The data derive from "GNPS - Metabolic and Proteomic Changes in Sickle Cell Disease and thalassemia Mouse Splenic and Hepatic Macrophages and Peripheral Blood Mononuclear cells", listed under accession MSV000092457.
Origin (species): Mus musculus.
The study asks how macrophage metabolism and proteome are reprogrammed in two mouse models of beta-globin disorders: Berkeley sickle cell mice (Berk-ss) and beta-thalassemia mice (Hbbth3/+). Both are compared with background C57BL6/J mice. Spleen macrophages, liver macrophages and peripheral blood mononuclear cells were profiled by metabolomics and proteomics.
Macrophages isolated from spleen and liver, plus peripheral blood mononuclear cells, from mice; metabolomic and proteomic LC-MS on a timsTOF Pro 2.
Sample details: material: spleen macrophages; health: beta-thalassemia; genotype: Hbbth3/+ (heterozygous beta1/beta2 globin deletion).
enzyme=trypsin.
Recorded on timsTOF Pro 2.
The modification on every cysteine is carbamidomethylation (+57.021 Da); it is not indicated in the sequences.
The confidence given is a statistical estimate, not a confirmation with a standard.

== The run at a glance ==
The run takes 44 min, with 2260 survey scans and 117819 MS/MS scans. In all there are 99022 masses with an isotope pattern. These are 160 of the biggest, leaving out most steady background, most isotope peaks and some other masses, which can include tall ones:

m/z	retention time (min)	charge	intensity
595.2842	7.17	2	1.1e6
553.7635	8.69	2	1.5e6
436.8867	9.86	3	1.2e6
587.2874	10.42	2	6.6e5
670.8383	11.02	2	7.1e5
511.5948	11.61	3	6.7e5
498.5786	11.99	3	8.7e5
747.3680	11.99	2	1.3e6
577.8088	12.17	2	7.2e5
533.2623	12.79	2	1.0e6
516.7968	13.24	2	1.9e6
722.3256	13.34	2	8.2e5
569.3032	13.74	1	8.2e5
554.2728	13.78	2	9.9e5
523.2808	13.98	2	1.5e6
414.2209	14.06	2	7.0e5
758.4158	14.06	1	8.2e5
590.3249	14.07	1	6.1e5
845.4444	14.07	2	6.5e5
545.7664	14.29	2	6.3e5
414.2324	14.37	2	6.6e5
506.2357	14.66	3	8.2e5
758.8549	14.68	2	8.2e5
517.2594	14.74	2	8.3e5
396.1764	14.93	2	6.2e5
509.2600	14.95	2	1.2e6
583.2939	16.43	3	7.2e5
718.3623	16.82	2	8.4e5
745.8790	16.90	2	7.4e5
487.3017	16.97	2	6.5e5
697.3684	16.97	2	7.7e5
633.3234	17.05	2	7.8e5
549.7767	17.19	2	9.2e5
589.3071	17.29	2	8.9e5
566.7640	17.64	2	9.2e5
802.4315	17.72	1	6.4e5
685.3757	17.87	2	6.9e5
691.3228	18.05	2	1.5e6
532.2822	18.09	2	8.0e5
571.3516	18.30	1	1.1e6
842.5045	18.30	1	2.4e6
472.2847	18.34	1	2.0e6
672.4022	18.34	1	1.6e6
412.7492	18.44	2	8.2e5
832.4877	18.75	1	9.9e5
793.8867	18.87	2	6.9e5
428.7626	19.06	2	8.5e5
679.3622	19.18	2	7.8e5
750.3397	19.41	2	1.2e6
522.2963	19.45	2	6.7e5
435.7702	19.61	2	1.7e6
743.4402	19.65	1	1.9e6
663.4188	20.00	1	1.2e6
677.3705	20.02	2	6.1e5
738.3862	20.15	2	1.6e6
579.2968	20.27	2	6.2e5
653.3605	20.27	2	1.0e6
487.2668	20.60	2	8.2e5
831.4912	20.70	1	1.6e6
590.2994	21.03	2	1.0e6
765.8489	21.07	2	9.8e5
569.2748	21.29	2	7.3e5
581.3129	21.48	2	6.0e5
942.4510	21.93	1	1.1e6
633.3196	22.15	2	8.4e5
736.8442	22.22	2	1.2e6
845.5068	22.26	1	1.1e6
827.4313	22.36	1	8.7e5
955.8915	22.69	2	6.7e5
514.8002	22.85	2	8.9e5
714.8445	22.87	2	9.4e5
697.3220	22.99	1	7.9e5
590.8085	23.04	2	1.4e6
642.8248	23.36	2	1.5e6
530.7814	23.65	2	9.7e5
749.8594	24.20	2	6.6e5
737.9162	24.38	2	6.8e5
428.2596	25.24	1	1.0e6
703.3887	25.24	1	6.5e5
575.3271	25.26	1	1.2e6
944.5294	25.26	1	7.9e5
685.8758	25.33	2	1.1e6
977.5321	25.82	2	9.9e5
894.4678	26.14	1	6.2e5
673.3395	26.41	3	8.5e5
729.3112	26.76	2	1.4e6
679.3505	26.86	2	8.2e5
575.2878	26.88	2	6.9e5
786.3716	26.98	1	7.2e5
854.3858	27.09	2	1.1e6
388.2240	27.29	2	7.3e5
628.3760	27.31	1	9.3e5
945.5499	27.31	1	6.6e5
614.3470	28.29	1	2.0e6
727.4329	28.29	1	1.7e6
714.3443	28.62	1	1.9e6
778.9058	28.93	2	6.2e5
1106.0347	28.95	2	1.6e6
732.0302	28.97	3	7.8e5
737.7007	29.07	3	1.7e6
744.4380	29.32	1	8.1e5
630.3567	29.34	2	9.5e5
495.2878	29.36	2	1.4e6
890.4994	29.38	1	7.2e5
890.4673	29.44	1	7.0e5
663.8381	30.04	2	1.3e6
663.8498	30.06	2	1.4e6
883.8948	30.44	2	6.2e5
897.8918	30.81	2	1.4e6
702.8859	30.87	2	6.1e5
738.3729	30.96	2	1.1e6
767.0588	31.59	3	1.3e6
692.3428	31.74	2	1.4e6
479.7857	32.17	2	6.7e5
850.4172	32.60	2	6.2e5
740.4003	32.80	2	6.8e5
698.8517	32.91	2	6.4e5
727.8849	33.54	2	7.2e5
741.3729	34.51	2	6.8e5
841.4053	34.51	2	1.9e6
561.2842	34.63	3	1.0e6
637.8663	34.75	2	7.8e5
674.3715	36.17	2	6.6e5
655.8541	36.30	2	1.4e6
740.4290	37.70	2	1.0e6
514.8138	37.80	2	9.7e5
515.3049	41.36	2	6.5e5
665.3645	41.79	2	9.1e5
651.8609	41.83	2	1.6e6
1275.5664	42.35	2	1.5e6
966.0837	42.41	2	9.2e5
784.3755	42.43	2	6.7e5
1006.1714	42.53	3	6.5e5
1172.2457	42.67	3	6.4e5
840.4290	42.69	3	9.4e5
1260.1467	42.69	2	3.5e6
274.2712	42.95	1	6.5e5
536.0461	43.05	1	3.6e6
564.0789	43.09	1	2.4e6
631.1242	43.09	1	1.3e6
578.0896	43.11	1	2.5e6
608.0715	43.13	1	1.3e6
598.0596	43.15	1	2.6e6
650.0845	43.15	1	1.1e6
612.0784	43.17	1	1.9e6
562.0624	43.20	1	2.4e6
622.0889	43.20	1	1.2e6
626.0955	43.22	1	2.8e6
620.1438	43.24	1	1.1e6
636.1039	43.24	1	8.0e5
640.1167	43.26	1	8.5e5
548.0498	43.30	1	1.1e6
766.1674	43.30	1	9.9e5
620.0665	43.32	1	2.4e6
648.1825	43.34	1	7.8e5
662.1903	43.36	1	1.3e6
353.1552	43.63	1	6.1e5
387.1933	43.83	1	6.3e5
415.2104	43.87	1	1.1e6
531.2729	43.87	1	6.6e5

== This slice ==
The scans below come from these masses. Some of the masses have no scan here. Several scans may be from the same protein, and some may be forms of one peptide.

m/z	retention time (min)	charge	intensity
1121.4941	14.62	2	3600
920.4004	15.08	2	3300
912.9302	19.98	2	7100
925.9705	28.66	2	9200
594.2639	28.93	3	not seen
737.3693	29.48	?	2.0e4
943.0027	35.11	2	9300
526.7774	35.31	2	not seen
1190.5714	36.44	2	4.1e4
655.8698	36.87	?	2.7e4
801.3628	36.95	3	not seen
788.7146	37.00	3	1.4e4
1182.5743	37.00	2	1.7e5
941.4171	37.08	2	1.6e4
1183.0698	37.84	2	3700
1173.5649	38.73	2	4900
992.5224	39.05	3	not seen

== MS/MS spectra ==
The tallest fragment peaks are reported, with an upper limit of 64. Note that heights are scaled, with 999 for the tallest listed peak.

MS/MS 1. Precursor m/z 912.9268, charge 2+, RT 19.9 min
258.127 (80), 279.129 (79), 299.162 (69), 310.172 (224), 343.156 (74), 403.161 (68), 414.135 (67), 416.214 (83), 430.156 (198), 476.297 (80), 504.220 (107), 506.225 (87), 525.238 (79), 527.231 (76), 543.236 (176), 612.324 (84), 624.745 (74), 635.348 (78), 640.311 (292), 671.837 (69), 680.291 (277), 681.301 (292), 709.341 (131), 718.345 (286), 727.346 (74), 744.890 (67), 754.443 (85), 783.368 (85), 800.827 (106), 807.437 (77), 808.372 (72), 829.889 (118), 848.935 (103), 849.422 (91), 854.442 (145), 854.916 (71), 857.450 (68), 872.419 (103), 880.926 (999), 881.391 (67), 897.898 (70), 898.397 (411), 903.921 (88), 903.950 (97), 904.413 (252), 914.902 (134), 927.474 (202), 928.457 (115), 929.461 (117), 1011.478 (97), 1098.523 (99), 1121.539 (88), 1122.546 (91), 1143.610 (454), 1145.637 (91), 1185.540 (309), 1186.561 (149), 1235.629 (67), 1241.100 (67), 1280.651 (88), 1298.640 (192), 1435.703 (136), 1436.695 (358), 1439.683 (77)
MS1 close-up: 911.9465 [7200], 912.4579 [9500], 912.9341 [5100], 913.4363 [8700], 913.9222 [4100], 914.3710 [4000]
Leading candidate: M(+15.99)LEHLSSLPTQM(+15.99)DYK [almost certain]
Source protein: Signal peptidase complex subunit 1 (Spcs1, Q9D958)
Identified fragments: y2 (310.172); y7 (898.397); y8 (1011.478); y9 (1098.523); y10 (1185.540); y11 (1298.640); y12 (1435.703); y12^2 (718.345); b4 (527.231); b5 (640.311); b6 (727.346); b8 (927.474); b6-18 (709.341); b11-18 (1235.629); p-64^2 (880.926); p-18^2 (903.921); p-17^2 (904.413)

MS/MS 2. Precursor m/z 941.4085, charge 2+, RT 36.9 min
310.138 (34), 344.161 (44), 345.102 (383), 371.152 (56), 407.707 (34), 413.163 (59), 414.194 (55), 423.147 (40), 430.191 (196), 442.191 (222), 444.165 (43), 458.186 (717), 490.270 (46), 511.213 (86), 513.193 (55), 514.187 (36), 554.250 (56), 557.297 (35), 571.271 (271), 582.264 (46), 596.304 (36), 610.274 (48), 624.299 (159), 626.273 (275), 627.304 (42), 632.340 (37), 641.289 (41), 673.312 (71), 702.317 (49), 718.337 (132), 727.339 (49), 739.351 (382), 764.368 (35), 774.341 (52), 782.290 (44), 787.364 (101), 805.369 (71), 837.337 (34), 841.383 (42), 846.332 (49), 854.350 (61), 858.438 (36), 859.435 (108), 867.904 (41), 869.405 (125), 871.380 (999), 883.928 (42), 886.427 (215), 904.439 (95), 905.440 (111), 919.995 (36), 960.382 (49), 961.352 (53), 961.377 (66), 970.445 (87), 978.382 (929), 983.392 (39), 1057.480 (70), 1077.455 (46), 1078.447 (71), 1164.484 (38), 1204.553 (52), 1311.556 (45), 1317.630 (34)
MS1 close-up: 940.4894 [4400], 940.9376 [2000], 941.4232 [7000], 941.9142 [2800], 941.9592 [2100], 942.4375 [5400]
Leading candidate: DDNIIFSVP(+15.99)TDQCIDN [less likely]
Source protein: Neutrophil gelatinase-associated lipocalin (Lcn2, P11672), if the peptide is right
Identified fragments: y8 (978.382); y9 (1077.455); y10 (1164.484); y11 (1311.556); b3 (345.102); b4 (458.186); b5 (571.271); b6 (718.337); b7 (805.369); b8 (904.439); y8-18 (960.382); y8-17 (961.352); b5-17 (554.250); b7-18 (787.364); b8-18 (886.427); a4 (430.191)

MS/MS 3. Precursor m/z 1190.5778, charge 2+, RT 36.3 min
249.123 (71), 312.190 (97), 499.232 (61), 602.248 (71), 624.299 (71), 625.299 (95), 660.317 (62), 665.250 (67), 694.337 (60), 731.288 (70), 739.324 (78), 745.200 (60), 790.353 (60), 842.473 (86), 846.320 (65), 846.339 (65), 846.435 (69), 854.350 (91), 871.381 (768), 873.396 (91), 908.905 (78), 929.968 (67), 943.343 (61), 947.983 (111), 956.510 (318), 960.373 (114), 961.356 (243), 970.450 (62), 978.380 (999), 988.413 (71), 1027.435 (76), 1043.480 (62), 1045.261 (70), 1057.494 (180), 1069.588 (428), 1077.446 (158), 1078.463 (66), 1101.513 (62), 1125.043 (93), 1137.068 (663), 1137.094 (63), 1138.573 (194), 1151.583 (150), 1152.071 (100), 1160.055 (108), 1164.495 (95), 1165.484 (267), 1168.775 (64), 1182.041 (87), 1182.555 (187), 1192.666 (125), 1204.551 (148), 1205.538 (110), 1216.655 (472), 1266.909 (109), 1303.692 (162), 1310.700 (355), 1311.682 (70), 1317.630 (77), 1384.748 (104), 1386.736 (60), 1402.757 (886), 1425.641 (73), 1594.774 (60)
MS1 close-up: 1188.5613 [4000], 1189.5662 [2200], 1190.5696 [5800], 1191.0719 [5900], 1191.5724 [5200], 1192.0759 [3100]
Leading candidate: SLGLKDDNIIFSVP(+15.99)TDQCIDN [less likely]
Source protein: Neutrophil gelatinase-associated lipocalin (Lcn2, P11672), if the peptide is right
Identified fragments: y8 (978.380); y9 (1077.446); y10 (1164.495); b9 (956.510); b10 (1069.588); b11 (1216.655); b12 (1303.692); b13 (1402.757); y8-18 (960.373); y8-17 (961.356); b13-18 (1384.748); p-17^2 (1182.041)

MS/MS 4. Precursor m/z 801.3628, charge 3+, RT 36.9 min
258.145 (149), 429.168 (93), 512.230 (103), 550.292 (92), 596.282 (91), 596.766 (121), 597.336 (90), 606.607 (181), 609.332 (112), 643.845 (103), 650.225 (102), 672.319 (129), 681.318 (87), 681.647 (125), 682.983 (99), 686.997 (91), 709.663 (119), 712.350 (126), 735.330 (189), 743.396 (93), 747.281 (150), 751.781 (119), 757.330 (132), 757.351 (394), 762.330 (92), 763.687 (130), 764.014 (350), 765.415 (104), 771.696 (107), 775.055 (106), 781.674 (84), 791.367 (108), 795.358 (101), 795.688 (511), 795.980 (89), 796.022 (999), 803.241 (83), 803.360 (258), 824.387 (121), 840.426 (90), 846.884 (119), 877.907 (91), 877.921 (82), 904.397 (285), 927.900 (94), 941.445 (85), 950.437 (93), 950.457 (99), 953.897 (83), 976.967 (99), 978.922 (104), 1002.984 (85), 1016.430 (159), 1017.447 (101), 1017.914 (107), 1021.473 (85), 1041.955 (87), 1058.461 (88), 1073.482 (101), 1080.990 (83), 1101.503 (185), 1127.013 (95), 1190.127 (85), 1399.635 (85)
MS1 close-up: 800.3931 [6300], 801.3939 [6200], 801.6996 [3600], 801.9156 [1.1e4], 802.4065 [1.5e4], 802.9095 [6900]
Leading candidate: no peptide assigned

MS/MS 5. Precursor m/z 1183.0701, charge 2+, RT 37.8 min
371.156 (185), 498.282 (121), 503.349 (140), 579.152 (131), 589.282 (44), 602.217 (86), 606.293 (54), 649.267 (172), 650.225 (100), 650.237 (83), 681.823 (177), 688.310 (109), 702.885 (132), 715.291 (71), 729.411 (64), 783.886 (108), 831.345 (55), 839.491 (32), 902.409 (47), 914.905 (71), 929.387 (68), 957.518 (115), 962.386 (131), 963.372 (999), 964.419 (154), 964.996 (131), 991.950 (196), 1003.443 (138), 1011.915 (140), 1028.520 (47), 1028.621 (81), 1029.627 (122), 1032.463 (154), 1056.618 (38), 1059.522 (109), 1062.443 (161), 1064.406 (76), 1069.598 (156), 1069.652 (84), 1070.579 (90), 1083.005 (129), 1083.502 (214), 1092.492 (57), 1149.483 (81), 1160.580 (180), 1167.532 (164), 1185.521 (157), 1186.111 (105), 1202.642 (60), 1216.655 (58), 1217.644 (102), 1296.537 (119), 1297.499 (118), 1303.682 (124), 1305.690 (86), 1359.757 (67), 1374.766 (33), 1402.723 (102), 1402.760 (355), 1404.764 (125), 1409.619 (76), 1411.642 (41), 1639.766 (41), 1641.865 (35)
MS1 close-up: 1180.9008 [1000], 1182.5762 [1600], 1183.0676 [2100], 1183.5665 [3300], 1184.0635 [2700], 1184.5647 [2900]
Leading candidate: SLGLKDDNIIFSVPTDQ(+0.98)CIDN [about even]; SLGLKDDNIIFSVPTDQCIDN(+0.98) [about even]
Too few site-determining ions to place the modification firmly.
Source protein: Neutrophil gelatinase-associated lipocalin (Lcn2, P11672)
Identified fragments (best match): y5 (650.237); y8 (963.372); y9 (1062.443); y10 (1149.483); y11 (1296.537); y12 (1409.619); y19^2 (1083.005); b10 (1069.598); b11 (1216.655); b12 (1303.682); b13 (1402.760); b19^2 (1059.522); a13 (1374.766); y19^2 iso1 (1083.502)

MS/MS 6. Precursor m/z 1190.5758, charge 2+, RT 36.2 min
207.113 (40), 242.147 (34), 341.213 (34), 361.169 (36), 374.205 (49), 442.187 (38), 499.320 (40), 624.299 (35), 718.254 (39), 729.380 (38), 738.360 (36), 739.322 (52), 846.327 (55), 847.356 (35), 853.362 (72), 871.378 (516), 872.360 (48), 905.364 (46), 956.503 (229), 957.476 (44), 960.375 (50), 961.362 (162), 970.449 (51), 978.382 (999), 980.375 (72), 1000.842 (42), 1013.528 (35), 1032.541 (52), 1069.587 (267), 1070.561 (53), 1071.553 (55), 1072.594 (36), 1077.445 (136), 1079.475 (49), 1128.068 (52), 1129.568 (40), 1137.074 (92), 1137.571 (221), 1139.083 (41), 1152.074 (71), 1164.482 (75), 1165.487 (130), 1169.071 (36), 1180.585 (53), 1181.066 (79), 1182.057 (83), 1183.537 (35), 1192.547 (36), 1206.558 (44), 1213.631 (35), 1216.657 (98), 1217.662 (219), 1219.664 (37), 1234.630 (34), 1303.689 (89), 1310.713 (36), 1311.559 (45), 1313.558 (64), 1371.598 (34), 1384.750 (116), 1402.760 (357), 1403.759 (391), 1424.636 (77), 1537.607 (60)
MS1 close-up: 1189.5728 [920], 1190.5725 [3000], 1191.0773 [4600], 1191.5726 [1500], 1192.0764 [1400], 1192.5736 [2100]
Leading candidate: SLGLKDDNIIFSVP(+15.99)TDQCIDN [less likely]
Source protein: Neutrophil gelatinase-associated lipocalin (Lcn2, P11672), if the peptide is right
Identified fragments: y3 (361.169); y8 (978.382); y9 (1077.445); y10 (1164.482); y11 (1311.559); y12 (1424.636); b5 (499.320); b7 (729.380); b9 (956.503); b10 (1069.587); b11 (1216.657); b12 (1303.689); b13 (1402.760); y8-18 (960.375); y8-17 (961.362); b13-18 (1384.750); p-17^2 (1182.057); b13 iso1 (1403.759)

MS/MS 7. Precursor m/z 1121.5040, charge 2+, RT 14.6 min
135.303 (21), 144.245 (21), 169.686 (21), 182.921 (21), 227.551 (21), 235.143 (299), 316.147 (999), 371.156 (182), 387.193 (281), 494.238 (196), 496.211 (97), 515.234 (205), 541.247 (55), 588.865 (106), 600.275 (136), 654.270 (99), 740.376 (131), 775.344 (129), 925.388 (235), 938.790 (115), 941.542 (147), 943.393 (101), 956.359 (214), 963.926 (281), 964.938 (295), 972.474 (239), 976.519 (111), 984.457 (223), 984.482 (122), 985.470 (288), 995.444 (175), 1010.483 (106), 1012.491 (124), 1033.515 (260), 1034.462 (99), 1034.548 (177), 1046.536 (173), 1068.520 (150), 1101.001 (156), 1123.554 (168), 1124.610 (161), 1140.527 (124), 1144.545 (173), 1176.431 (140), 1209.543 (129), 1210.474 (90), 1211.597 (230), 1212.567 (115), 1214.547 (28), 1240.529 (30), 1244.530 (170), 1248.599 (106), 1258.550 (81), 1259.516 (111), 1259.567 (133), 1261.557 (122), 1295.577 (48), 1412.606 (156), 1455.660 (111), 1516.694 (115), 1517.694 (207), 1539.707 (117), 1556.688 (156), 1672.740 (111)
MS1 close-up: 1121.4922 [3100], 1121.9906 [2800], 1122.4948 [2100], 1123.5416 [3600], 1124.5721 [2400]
Leading candidate: EGKEAGSEPVPEQESTEAAPAE [about even]
Source protein: Pre-mRNA 3'-end-processing factor FIP1 (Fip1l1, Q9D824), if the peptide is right
Identified fragments: y3 (316.147); y4 (387.193); y8 (775.344); y12 (1258.550); b5 (515.234); b10 (984.457); b19^2 (963.926); y12-18 (1240.529); int GSEP (371.156)

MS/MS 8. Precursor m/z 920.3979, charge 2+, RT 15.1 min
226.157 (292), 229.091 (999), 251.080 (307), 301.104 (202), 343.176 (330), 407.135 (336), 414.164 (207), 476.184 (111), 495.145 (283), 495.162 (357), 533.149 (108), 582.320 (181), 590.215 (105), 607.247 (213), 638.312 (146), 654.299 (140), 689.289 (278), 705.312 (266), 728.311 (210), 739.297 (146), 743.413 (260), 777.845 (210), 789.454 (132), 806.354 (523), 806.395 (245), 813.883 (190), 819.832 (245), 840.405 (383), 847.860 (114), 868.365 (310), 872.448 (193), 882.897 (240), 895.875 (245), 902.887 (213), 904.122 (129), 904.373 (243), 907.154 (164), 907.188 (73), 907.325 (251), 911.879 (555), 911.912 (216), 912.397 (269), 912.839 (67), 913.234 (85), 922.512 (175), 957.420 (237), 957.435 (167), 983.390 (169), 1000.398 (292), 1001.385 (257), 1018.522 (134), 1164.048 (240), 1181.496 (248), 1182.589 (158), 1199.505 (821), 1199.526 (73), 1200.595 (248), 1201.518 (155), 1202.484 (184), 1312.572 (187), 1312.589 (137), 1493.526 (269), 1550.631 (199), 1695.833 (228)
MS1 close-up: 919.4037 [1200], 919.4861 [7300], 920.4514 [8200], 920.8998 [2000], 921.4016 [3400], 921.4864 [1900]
Leading candidate: NNGQNLDEDLGHCEPK [highly likely]
Source protein: GrpE protein homolog 1, mitochondrial (Grpel1, Q99LP6)
Identified fragments: y7 (840.405); y10 (1199.505); y11 (1312.589); y13^2 (777.845); y14^2 (806.354); b2 (229.091); b9 (1000.398); y2-18 (226.157); y10-18 (1181.496); y12-17^2 (705.312); b7-17 (739.297); p-17^2 (911.879)

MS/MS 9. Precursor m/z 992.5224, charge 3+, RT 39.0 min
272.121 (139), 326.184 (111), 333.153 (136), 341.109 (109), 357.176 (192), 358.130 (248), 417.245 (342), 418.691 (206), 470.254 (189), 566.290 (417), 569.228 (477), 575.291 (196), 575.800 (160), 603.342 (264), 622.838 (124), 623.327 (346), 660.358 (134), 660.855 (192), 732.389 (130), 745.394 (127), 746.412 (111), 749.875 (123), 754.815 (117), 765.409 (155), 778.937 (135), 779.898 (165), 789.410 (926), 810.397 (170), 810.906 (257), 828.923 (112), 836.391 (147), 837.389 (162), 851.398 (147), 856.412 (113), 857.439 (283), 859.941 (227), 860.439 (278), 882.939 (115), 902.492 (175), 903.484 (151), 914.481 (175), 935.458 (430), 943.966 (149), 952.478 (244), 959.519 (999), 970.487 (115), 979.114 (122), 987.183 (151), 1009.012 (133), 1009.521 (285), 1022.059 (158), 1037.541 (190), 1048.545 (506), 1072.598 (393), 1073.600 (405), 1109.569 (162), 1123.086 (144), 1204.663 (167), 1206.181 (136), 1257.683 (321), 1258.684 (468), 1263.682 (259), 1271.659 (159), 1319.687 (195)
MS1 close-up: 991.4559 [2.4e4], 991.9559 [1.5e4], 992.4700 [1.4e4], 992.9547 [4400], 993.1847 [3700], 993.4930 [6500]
Leading candidate: SHNTEPGLVLTLGQGDVGQLGLGESVLER [almost certain]
Source protein: Regulator of chromosome condensation (Rcc1, Q8VE37)
Identified fragments: y3 (417.245); y5 (603.342); y6 (732.389); y7 (789.410); y8 (902.492); y9 (959.519); y10 (1072.598); y12 (1257.683); y16^2 (828.923); y17^2 (857.439); b5 (569.228); b8 (836.391); b8^2 (418.691); b9 (935.458); b10 (1048.545); b11^2 (575.291); b13 (1319.687); b13^2 (660.358); b16^2 (810.397); b17^2 (859.941); b19^2 (952.478); b20^2 (1009.012); b21^2 (1037.541); b11-18^2 (566.290); b12-18^2 (622.838); b12-17^2 (623.327); b19-17^2 (943.966); b26-17^2 (1271.659); int GLGE (357.176); b13^2 iso1 (660.855); b17^2 iso1 (860.439); b20^2 iso1 (1009.521); y10 iso1 (1073.600); y12 iso1 (1258.684)

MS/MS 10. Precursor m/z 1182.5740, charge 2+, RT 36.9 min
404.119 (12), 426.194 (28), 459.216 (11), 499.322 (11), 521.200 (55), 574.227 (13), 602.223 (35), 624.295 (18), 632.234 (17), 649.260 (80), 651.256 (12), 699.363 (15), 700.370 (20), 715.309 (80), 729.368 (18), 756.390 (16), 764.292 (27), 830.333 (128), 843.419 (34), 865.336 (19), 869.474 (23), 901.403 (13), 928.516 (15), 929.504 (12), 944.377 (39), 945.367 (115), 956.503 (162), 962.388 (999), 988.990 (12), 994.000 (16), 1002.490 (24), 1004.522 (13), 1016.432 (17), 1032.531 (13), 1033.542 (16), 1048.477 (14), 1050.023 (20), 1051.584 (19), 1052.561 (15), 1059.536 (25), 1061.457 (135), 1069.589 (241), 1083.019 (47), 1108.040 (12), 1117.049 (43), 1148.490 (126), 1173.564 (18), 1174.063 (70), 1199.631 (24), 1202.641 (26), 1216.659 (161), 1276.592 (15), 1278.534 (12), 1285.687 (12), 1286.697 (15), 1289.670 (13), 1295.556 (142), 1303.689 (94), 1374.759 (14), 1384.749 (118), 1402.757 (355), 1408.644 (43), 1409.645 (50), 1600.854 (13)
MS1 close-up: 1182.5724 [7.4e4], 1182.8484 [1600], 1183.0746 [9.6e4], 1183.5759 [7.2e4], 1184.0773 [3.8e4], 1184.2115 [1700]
Leading candidate: SLGLKDDNIIFSVPTDQCIDN [almost certain]
Source protein: Neutrophil gelatinase-associated lipocalin (Lcn2, P11672)
Identified fragments: y4 (521.200); y5 (649.260); y6 (764.292); y7 (865.336); y8 (962.388); y9 (1061.457); y10 (1148.490); y11 (1295.556); y12 (1408.644); b5 (499.322); b8 (843.419); b9 (956.503); b10 (1069.589); b11 (1216.659); b12 (1303.689); b13 (1402.757); b15 (1600.854); b18^2 (1002.490); y5-17 (632.234); y8-18 (944.377); y8-17 (945.367); y11-17 (1278.534); b10-18 (1051.584); b10-17 (1052.561); b11-17 (1199.631); b12-18 (1285.687); b13-18 (1384.749); b19-18^2 (1050.023); b20-17^2 (1108.040); a13 (1374.759); p-18^2 (1173.564); p-17^2 (1174.063); int PTDQC (602.223); int PTDQCI (715.309); b12-18 iso1 (1286.697); y12 iso1 (1409.645)

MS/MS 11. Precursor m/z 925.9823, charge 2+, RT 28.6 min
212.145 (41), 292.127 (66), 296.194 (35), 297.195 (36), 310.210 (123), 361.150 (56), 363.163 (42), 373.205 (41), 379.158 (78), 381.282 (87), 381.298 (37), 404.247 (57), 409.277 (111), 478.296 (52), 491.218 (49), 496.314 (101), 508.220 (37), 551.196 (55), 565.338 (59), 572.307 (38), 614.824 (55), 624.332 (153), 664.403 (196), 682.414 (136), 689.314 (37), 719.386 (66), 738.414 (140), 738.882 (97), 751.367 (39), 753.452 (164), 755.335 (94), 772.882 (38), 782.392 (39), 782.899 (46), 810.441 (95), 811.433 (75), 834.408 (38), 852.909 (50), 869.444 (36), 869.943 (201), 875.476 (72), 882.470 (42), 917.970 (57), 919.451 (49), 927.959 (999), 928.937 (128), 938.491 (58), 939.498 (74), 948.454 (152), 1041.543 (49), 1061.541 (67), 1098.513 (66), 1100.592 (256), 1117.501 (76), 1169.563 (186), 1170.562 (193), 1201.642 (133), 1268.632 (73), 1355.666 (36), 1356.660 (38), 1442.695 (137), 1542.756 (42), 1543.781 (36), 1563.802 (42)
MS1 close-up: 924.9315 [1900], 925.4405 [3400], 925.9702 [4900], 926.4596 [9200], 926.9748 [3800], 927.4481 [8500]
Leading candidate: LPVVSSVACGASVGYAVSK [almost certain]
Source protein: Regulator of chromosome condensation (Rcc1, Q8VE37)
Identified fragments: y4 (404.247); y6 (624.332); y8 (810.441); y10 (938.491); y11 (1098.513); y12 (1169.563); y13 (1268.632); y14 (1355.666); y15 (1442.695); y18^2 (869.444); b3 (310.210); b4 (409.277); b5 (496.314); b7 (682.414); b8 (753.452); b11 (1041.543); b5-18 (478.296); b6-18 (565.338); b7-18 (664.403); int GYA (292.127); int PVV (296.194); y12 iso1 (1170.562); y14 iso1 (1356.660)

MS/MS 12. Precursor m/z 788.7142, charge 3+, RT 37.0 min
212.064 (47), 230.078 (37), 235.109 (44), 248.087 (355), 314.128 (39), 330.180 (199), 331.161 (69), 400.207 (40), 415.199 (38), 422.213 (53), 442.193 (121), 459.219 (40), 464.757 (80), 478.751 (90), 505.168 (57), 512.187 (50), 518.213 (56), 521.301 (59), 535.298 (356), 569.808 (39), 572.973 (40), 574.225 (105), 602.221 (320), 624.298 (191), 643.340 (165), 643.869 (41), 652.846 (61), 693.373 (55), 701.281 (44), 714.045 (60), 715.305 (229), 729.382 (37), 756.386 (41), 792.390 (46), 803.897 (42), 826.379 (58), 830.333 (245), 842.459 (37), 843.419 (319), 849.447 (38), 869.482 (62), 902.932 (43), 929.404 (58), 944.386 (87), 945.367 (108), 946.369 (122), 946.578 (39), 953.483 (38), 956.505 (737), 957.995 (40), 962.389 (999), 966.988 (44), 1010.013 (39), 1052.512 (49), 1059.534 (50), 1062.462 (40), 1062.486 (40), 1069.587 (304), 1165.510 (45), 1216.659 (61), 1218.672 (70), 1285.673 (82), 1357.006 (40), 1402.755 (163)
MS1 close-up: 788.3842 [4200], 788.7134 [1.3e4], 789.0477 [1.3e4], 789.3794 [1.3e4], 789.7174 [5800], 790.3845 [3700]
Same neutral mass as scan 10, at another charge and at about the same time. Recurring here: that scan's b8, b9, b10, b11, b13 and y8.
Leading candidate: SLGLKDDNIIFSVPTDQCIDN [highly likely]
Source protein: Neutrophil gelatinase-associated lipocalin (Lcn2, P11672)
Identified fragments: y2 (248.087); y8 (962.389); b7 (729.382); b8 (843.419); b8^2 (422.213); b9 (956.505); b9^2 (478.751); b10 (1069.587); b10^2 (535.298); b11 (1216.659); b13 (1402.755); y2-18 (230.078); y8-18 (944.386); y8-17 (945.367); b12-18 (1285.673); b12-18^2 (643.340); b13-17^2 (693.373); b16-18^2 (849.447); int FS (235.109); int PTDQ (442.193); int TDQC (505.168); int PTDQC (602.221); int PTDQCI (715.305); y8-17 iso1 (946.369)

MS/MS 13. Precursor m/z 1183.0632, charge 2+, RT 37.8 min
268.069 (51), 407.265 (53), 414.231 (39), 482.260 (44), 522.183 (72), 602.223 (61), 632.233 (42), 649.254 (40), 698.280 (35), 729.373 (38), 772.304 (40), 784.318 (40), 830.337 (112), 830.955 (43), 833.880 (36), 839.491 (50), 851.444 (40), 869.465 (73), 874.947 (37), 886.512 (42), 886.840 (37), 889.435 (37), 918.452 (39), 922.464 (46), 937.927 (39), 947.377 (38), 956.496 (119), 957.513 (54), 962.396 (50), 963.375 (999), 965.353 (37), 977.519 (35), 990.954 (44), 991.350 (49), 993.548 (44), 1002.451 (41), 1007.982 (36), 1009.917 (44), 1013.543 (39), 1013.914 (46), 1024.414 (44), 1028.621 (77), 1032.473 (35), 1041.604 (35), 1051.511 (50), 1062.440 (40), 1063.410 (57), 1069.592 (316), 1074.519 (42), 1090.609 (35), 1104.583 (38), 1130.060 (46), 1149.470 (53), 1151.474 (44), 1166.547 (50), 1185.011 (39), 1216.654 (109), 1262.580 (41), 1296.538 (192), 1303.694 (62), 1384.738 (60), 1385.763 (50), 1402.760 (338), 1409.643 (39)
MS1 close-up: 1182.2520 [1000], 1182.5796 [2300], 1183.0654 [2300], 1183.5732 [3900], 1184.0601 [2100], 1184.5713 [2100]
Relative to scan 10, this peptide measures about 0.98 Da heavier. The peaks in common include that scan's b9, b10, b11, b12 and b13. Moved by the same mass: that scan's y4 to 522.183, y8 to 963.375, y9 to 1062.440, y10 to 1149.470, y11 to 1296.538.
Leading candidate: SLGLKDDNIIFSVPTDQCIDN(+0.98) [highly likely]
Source protein: Neutrophil gelatinase-associated lipocalin (Lcn2, P11672)
Identified fragments: y4 (522.183); y8 (963.375); y9 (1062.440); y10 (1149.470); y11 (1296.538); y12 (1409.643); b7 (729.373); b9 (956.496); b10 (1069.592); b11 (1216.654); b12 (1303.694); b13 (1402.760); b17^2 (922.464); y5-18 (632.233); b13-18 (1384.738); int GLKD (414.231); int PTDQC (602.223)

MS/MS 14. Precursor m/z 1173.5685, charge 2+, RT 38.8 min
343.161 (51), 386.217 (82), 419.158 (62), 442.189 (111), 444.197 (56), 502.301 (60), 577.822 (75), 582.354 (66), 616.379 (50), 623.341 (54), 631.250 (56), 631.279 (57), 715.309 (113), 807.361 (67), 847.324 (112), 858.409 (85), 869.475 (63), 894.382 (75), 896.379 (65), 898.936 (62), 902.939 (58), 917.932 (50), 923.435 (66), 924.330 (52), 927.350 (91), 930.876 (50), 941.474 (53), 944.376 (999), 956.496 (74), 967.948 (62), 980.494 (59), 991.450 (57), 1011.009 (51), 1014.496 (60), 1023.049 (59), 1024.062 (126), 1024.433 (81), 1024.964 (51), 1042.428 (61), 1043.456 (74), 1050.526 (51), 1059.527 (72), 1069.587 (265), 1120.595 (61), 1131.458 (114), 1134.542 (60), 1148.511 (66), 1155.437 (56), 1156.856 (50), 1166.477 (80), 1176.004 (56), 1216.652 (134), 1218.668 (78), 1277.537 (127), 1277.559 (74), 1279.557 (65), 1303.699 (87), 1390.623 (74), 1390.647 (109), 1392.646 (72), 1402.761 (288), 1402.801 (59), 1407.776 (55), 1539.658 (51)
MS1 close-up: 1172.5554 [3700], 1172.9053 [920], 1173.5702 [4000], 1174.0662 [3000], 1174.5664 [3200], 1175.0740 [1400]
Leading candidate: SLGLKDDNIIFSVPTDQCID(-18.01)N [less likely]; SLGLKDDNIIFSVPT(-18.01)DQCIDN [less likely]
Too few site-determining ions to place the modification firmly.
Source protein: Neutrophil gelatinase-associated lipocalin (Lcn2, P11672), if the peptide is right
Identified fragments (best match): y3 (343.161); y5 (631.250); y7 (847.324); y8 (944.376); y9 (1043.456); y11 (1277.537); y12 (1390.623); b9 (956.496); b10 (1069.587); b11 (1216.652); b12 (1303.699); b13 (1402.761); y8-17 (927.350); b19-17^2 (1050.526); int PTDQ (442.189); int PTDQCI (715.309)

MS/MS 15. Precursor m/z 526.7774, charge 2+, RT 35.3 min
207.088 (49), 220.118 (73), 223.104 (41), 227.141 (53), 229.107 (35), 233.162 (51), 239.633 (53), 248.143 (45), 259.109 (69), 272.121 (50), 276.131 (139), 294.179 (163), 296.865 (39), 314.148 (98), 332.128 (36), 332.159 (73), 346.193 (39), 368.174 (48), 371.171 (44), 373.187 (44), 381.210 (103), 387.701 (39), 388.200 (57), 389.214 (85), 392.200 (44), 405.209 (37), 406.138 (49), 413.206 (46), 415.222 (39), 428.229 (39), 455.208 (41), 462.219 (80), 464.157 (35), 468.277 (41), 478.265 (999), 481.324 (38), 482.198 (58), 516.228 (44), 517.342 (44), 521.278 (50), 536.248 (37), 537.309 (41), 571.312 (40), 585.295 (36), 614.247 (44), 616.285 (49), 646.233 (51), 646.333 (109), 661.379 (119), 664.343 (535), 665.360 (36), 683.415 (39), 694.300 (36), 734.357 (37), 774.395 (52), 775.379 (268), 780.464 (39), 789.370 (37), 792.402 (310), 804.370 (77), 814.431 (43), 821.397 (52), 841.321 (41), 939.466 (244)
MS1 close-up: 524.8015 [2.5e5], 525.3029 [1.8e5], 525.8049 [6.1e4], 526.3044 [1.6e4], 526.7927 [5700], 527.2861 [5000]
Leading candidate: unknown

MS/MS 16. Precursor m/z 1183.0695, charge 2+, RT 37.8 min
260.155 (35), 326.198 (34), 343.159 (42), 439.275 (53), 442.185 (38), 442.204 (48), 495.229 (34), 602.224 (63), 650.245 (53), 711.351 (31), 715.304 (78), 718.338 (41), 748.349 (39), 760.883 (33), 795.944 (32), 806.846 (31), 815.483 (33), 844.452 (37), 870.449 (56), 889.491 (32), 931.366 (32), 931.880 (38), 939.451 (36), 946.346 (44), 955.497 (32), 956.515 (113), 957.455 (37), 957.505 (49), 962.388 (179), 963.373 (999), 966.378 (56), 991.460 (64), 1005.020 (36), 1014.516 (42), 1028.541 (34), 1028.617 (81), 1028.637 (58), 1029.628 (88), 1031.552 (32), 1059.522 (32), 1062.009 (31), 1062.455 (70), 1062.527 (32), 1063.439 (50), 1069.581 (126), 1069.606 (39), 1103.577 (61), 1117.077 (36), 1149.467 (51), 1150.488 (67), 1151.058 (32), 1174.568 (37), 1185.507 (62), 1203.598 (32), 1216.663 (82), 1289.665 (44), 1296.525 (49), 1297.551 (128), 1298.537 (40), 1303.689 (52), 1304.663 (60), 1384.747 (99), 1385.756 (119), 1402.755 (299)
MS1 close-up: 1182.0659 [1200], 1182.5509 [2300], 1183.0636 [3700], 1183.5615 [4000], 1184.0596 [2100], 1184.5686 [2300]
Same precursor as scan 13 and at about the same time. A modification may sit on another residue here, which would move the fragments between the two sites. Recurring here: scan 13's b10, b11, b12, b13, y8, y9, y10 and y11.
Leading candidate: SLGLKDDNIIFSVPTDQ(+0.98)CIDN [more likely than not]; SLGLKDDNIIFSVPTDQCIDN(+0.98) [less likely]
Too few site-determining ions to place the modification firmly.
Source protein: Neutrophil gelatinase-associated lipocalin (Lcn2, P11672)
Identified fragments (best match): y5 (650.245); y8 (963.373); y9 (1062.455); y10 (1149.467); y11 (1296.525); b9 (956.515); b10 (1069.581); b11 (1216.663); b12 (1303.689); b13 (1402.755); b19^2 (1059.522); y3-18 (343.159); y8-17 (946.346); b13-18 (1384.747); b13-17 (1385.756); p-17^2 (1174.568)

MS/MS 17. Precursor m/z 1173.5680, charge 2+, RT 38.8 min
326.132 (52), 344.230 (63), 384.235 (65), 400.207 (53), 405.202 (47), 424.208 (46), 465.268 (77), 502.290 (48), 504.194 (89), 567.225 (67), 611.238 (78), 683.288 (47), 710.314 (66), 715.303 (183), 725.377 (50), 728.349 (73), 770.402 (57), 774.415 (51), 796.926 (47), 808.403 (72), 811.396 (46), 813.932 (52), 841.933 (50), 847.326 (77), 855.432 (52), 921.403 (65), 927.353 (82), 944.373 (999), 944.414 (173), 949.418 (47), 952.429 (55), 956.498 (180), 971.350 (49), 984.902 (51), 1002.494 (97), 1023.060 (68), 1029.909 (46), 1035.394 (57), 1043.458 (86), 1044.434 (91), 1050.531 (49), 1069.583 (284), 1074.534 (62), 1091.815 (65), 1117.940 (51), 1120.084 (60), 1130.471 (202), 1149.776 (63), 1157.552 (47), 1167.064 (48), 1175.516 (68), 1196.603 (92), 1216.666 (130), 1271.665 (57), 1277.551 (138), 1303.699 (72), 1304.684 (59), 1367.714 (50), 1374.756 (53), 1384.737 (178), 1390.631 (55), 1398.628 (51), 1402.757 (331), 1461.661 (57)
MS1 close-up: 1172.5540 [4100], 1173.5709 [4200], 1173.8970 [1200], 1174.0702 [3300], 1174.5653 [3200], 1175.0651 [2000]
Leading candidate: SLGLKDDNIIFSVPTDQCID(-18.01)N [less likely]
Source protein: Neutrophil gelatinase-associated lipocalin (Lcn2, P11672), if the peptide is right
Identified fragments: y7 (847.326); y8 (944.373); y9 (1043.458); y10 (1130.471); y11 (1277.551); y12 (1390.631); b9 (956.498); b10 (1069.583); b11 (1216.666); b12 (1303.699); b13 (1402.757); b18^2 (1002.494); y3-17 (326.132); y8-17 (927.353); b13-18 (1384.737); b19-17^2 (1050.531); a13 (1374.756)

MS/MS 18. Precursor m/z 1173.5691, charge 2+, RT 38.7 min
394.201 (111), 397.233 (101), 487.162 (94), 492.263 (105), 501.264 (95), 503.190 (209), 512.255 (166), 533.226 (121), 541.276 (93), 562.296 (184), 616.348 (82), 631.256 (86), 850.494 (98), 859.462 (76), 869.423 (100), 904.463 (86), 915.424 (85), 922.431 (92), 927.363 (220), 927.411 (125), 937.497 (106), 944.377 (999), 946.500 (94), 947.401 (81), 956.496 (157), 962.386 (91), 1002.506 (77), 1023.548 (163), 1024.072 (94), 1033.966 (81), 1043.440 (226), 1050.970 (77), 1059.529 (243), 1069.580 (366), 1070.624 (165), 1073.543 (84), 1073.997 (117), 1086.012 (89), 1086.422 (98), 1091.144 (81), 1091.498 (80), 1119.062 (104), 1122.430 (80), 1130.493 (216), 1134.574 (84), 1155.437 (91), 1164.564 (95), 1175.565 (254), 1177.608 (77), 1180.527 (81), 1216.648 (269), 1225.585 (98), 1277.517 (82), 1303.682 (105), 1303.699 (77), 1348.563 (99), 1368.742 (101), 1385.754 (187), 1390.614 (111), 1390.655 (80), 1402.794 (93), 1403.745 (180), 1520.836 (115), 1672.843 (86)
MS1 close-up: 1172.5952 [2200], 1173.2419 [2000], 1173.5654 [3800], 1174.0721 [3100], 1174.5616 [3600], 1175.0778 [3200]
Leading candidate: SLGLKDDNIIFSVPTDQCID(-18.01)N [less likely]; SLGLKDDNIIFSVPT(-18.01)DQCIDN [less likely]; SLGLKDDNIIFSVPTD(-18.01)QCIDN [less likely]
Too few site-determining ions to place the modification firmly.
Source protein: Neutrophil gelatinase-associated lipocalin (Lcn2, P11672), if the peptide is right
Identified fragments (best match): y4 (503.190); y5 (631.256); y8 (944.377); y9 (1043.440); y10 (1130.493); y11 (1277.517); y12 (1390.614); b9 (956.496); b10 (1069.580); b11 (1216.648); b12 (1303.682); b18^2 (1002.506); y8-17 (927.363); b13-17 (1385.754); p-18^2 (1164.564)

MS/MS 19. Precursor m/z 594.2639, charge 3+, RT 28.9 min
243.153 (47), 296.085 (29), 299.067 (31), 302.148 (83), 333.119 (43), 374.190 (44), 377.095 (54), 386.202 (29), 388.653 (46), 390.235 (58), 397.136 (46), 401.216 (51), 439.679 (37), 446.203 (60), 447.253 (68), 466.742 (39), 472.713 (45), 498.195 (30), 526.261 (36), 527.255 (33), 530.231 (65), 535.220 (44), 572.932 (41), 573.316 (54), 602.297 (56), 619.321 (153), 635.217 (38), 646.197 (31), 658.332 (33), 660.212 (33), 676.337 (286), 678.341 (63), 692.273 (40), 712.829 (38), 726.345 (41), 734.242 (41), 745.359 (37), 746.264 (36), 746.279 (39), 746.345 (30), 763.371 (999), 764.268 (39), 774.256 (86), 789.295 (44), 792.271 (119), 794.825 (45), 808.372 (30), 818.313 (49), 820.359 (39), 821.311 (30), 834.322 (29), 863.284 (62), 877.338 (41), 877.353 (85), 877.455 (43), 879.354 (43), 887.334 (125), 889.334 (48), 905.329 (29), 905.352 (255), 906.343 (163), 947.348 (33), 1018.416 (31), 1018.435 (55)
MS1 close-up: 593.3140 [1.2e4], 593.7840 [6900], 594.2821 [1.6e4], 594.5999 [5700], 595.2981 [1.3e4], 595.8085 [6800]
Leading candidate: no reliable match

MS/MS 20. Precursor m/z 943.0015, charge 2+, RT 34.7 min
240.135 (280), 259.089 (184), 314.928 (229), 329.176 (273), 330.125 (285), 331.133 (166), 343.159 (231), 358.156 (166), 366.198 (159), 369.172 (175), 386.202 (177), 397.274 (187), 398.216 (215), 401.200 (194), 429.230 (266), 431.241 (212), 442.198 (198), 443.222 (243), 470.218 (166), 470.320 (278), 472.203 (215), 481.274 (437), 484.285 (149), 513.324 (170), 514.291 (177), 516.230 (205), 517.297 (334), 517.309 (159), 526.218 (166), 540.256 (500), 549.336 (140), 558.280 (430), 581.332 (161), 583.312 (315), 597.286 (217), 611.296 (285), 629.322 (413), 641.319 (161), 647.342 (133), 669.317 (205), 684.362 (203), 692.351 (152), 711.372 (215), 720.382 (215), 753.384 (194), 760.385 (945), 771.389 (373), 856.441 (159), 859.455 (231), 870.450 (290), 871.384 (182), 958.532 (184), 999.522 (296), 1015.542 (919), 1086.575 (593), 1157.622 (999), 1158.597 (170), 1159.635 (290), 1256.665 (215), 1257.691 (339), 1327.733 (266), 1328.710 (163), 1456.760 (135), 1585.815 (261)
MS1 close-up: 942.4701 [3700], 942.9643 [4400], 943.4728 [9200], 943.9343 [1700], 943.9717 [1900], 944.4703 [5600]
Leading candidate: LSVEEAVAAGVVGGEIQEK [almost certain]
Source protein: Epiplakin (Eppk1, Q8R0W0)
Identified fragments: y4 (517.297); y7 (760.385); y8 (859.455); y9 (958.532); y10 (1015.542); y11 (1086.575); y12 (1157.622); y13 (1256.665); y14 (1327.733); y15 (1456.760); y16 (1585.815); b4 (429.230); b5 (558.280); b6 (629.322); b9 (870.450); y3-18 (386.202); y15-17^2 (720.382); b5-18 (540.256); b6-18 (611.296)

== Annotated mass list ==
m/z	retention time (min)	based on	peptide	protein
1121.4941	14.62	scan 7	EGKEAGSEPVPEQESTEAAPAE (uncertain)	Fip1l1, if the peptide is right
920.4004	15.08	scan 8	NNGQNLDEDLGHCEPK	Grpel1
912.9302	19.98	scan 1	M(+15.99)LEHLSSLPTQM(+15.99)DYK	Spcs1
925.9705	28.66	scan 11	LPVVSSVACGASVGYAVSK	Rcc1
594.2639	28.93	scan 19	unlabelled	-
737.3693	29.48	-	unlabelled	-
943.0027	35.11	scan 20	LSVEEAVAAGVVGGEIQEK	Eppk1
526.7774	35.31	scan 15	unlabelled	-
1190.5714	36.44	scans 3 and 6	SLGLKDDNIIFSVP(+15.99)TDQCIDN (only a guess)	Lcn2, if the peptide is right
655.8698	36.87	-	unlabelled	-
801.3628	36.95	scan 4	unlabelled	-
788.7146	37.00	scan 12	SLGLKDDNIIFSVPTDQCIDN	Lcn2
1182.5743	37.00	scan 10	SLGLKDDNIIFSVPTDQCIDN	Lcn2
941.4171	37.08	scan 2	DDNIIFSVP(+15.99)TDQCIDN (only a guess)	Lcn2, if the peptide is right
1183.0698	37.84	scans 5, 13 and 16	SLGLKDDNIIFSVPTDQCIDN(+0.98)	Lcn2
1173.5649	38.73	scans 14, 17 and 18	SLGLKDDNIIFSVPTDQCID(-18.01)N (only a guess)	Lcn2, if the peptide is right
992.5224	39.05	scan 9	SHNTEPGLVLTLGQGDVGQLGLGESVLER	Rcc1

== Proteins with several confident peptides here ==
- Scans 9 and 11: 2 peptides of Regulator of chromosome condensation (Rcc1, Q8VE37). These scans cover residues 29-57 and 344-362 of its 421 residues.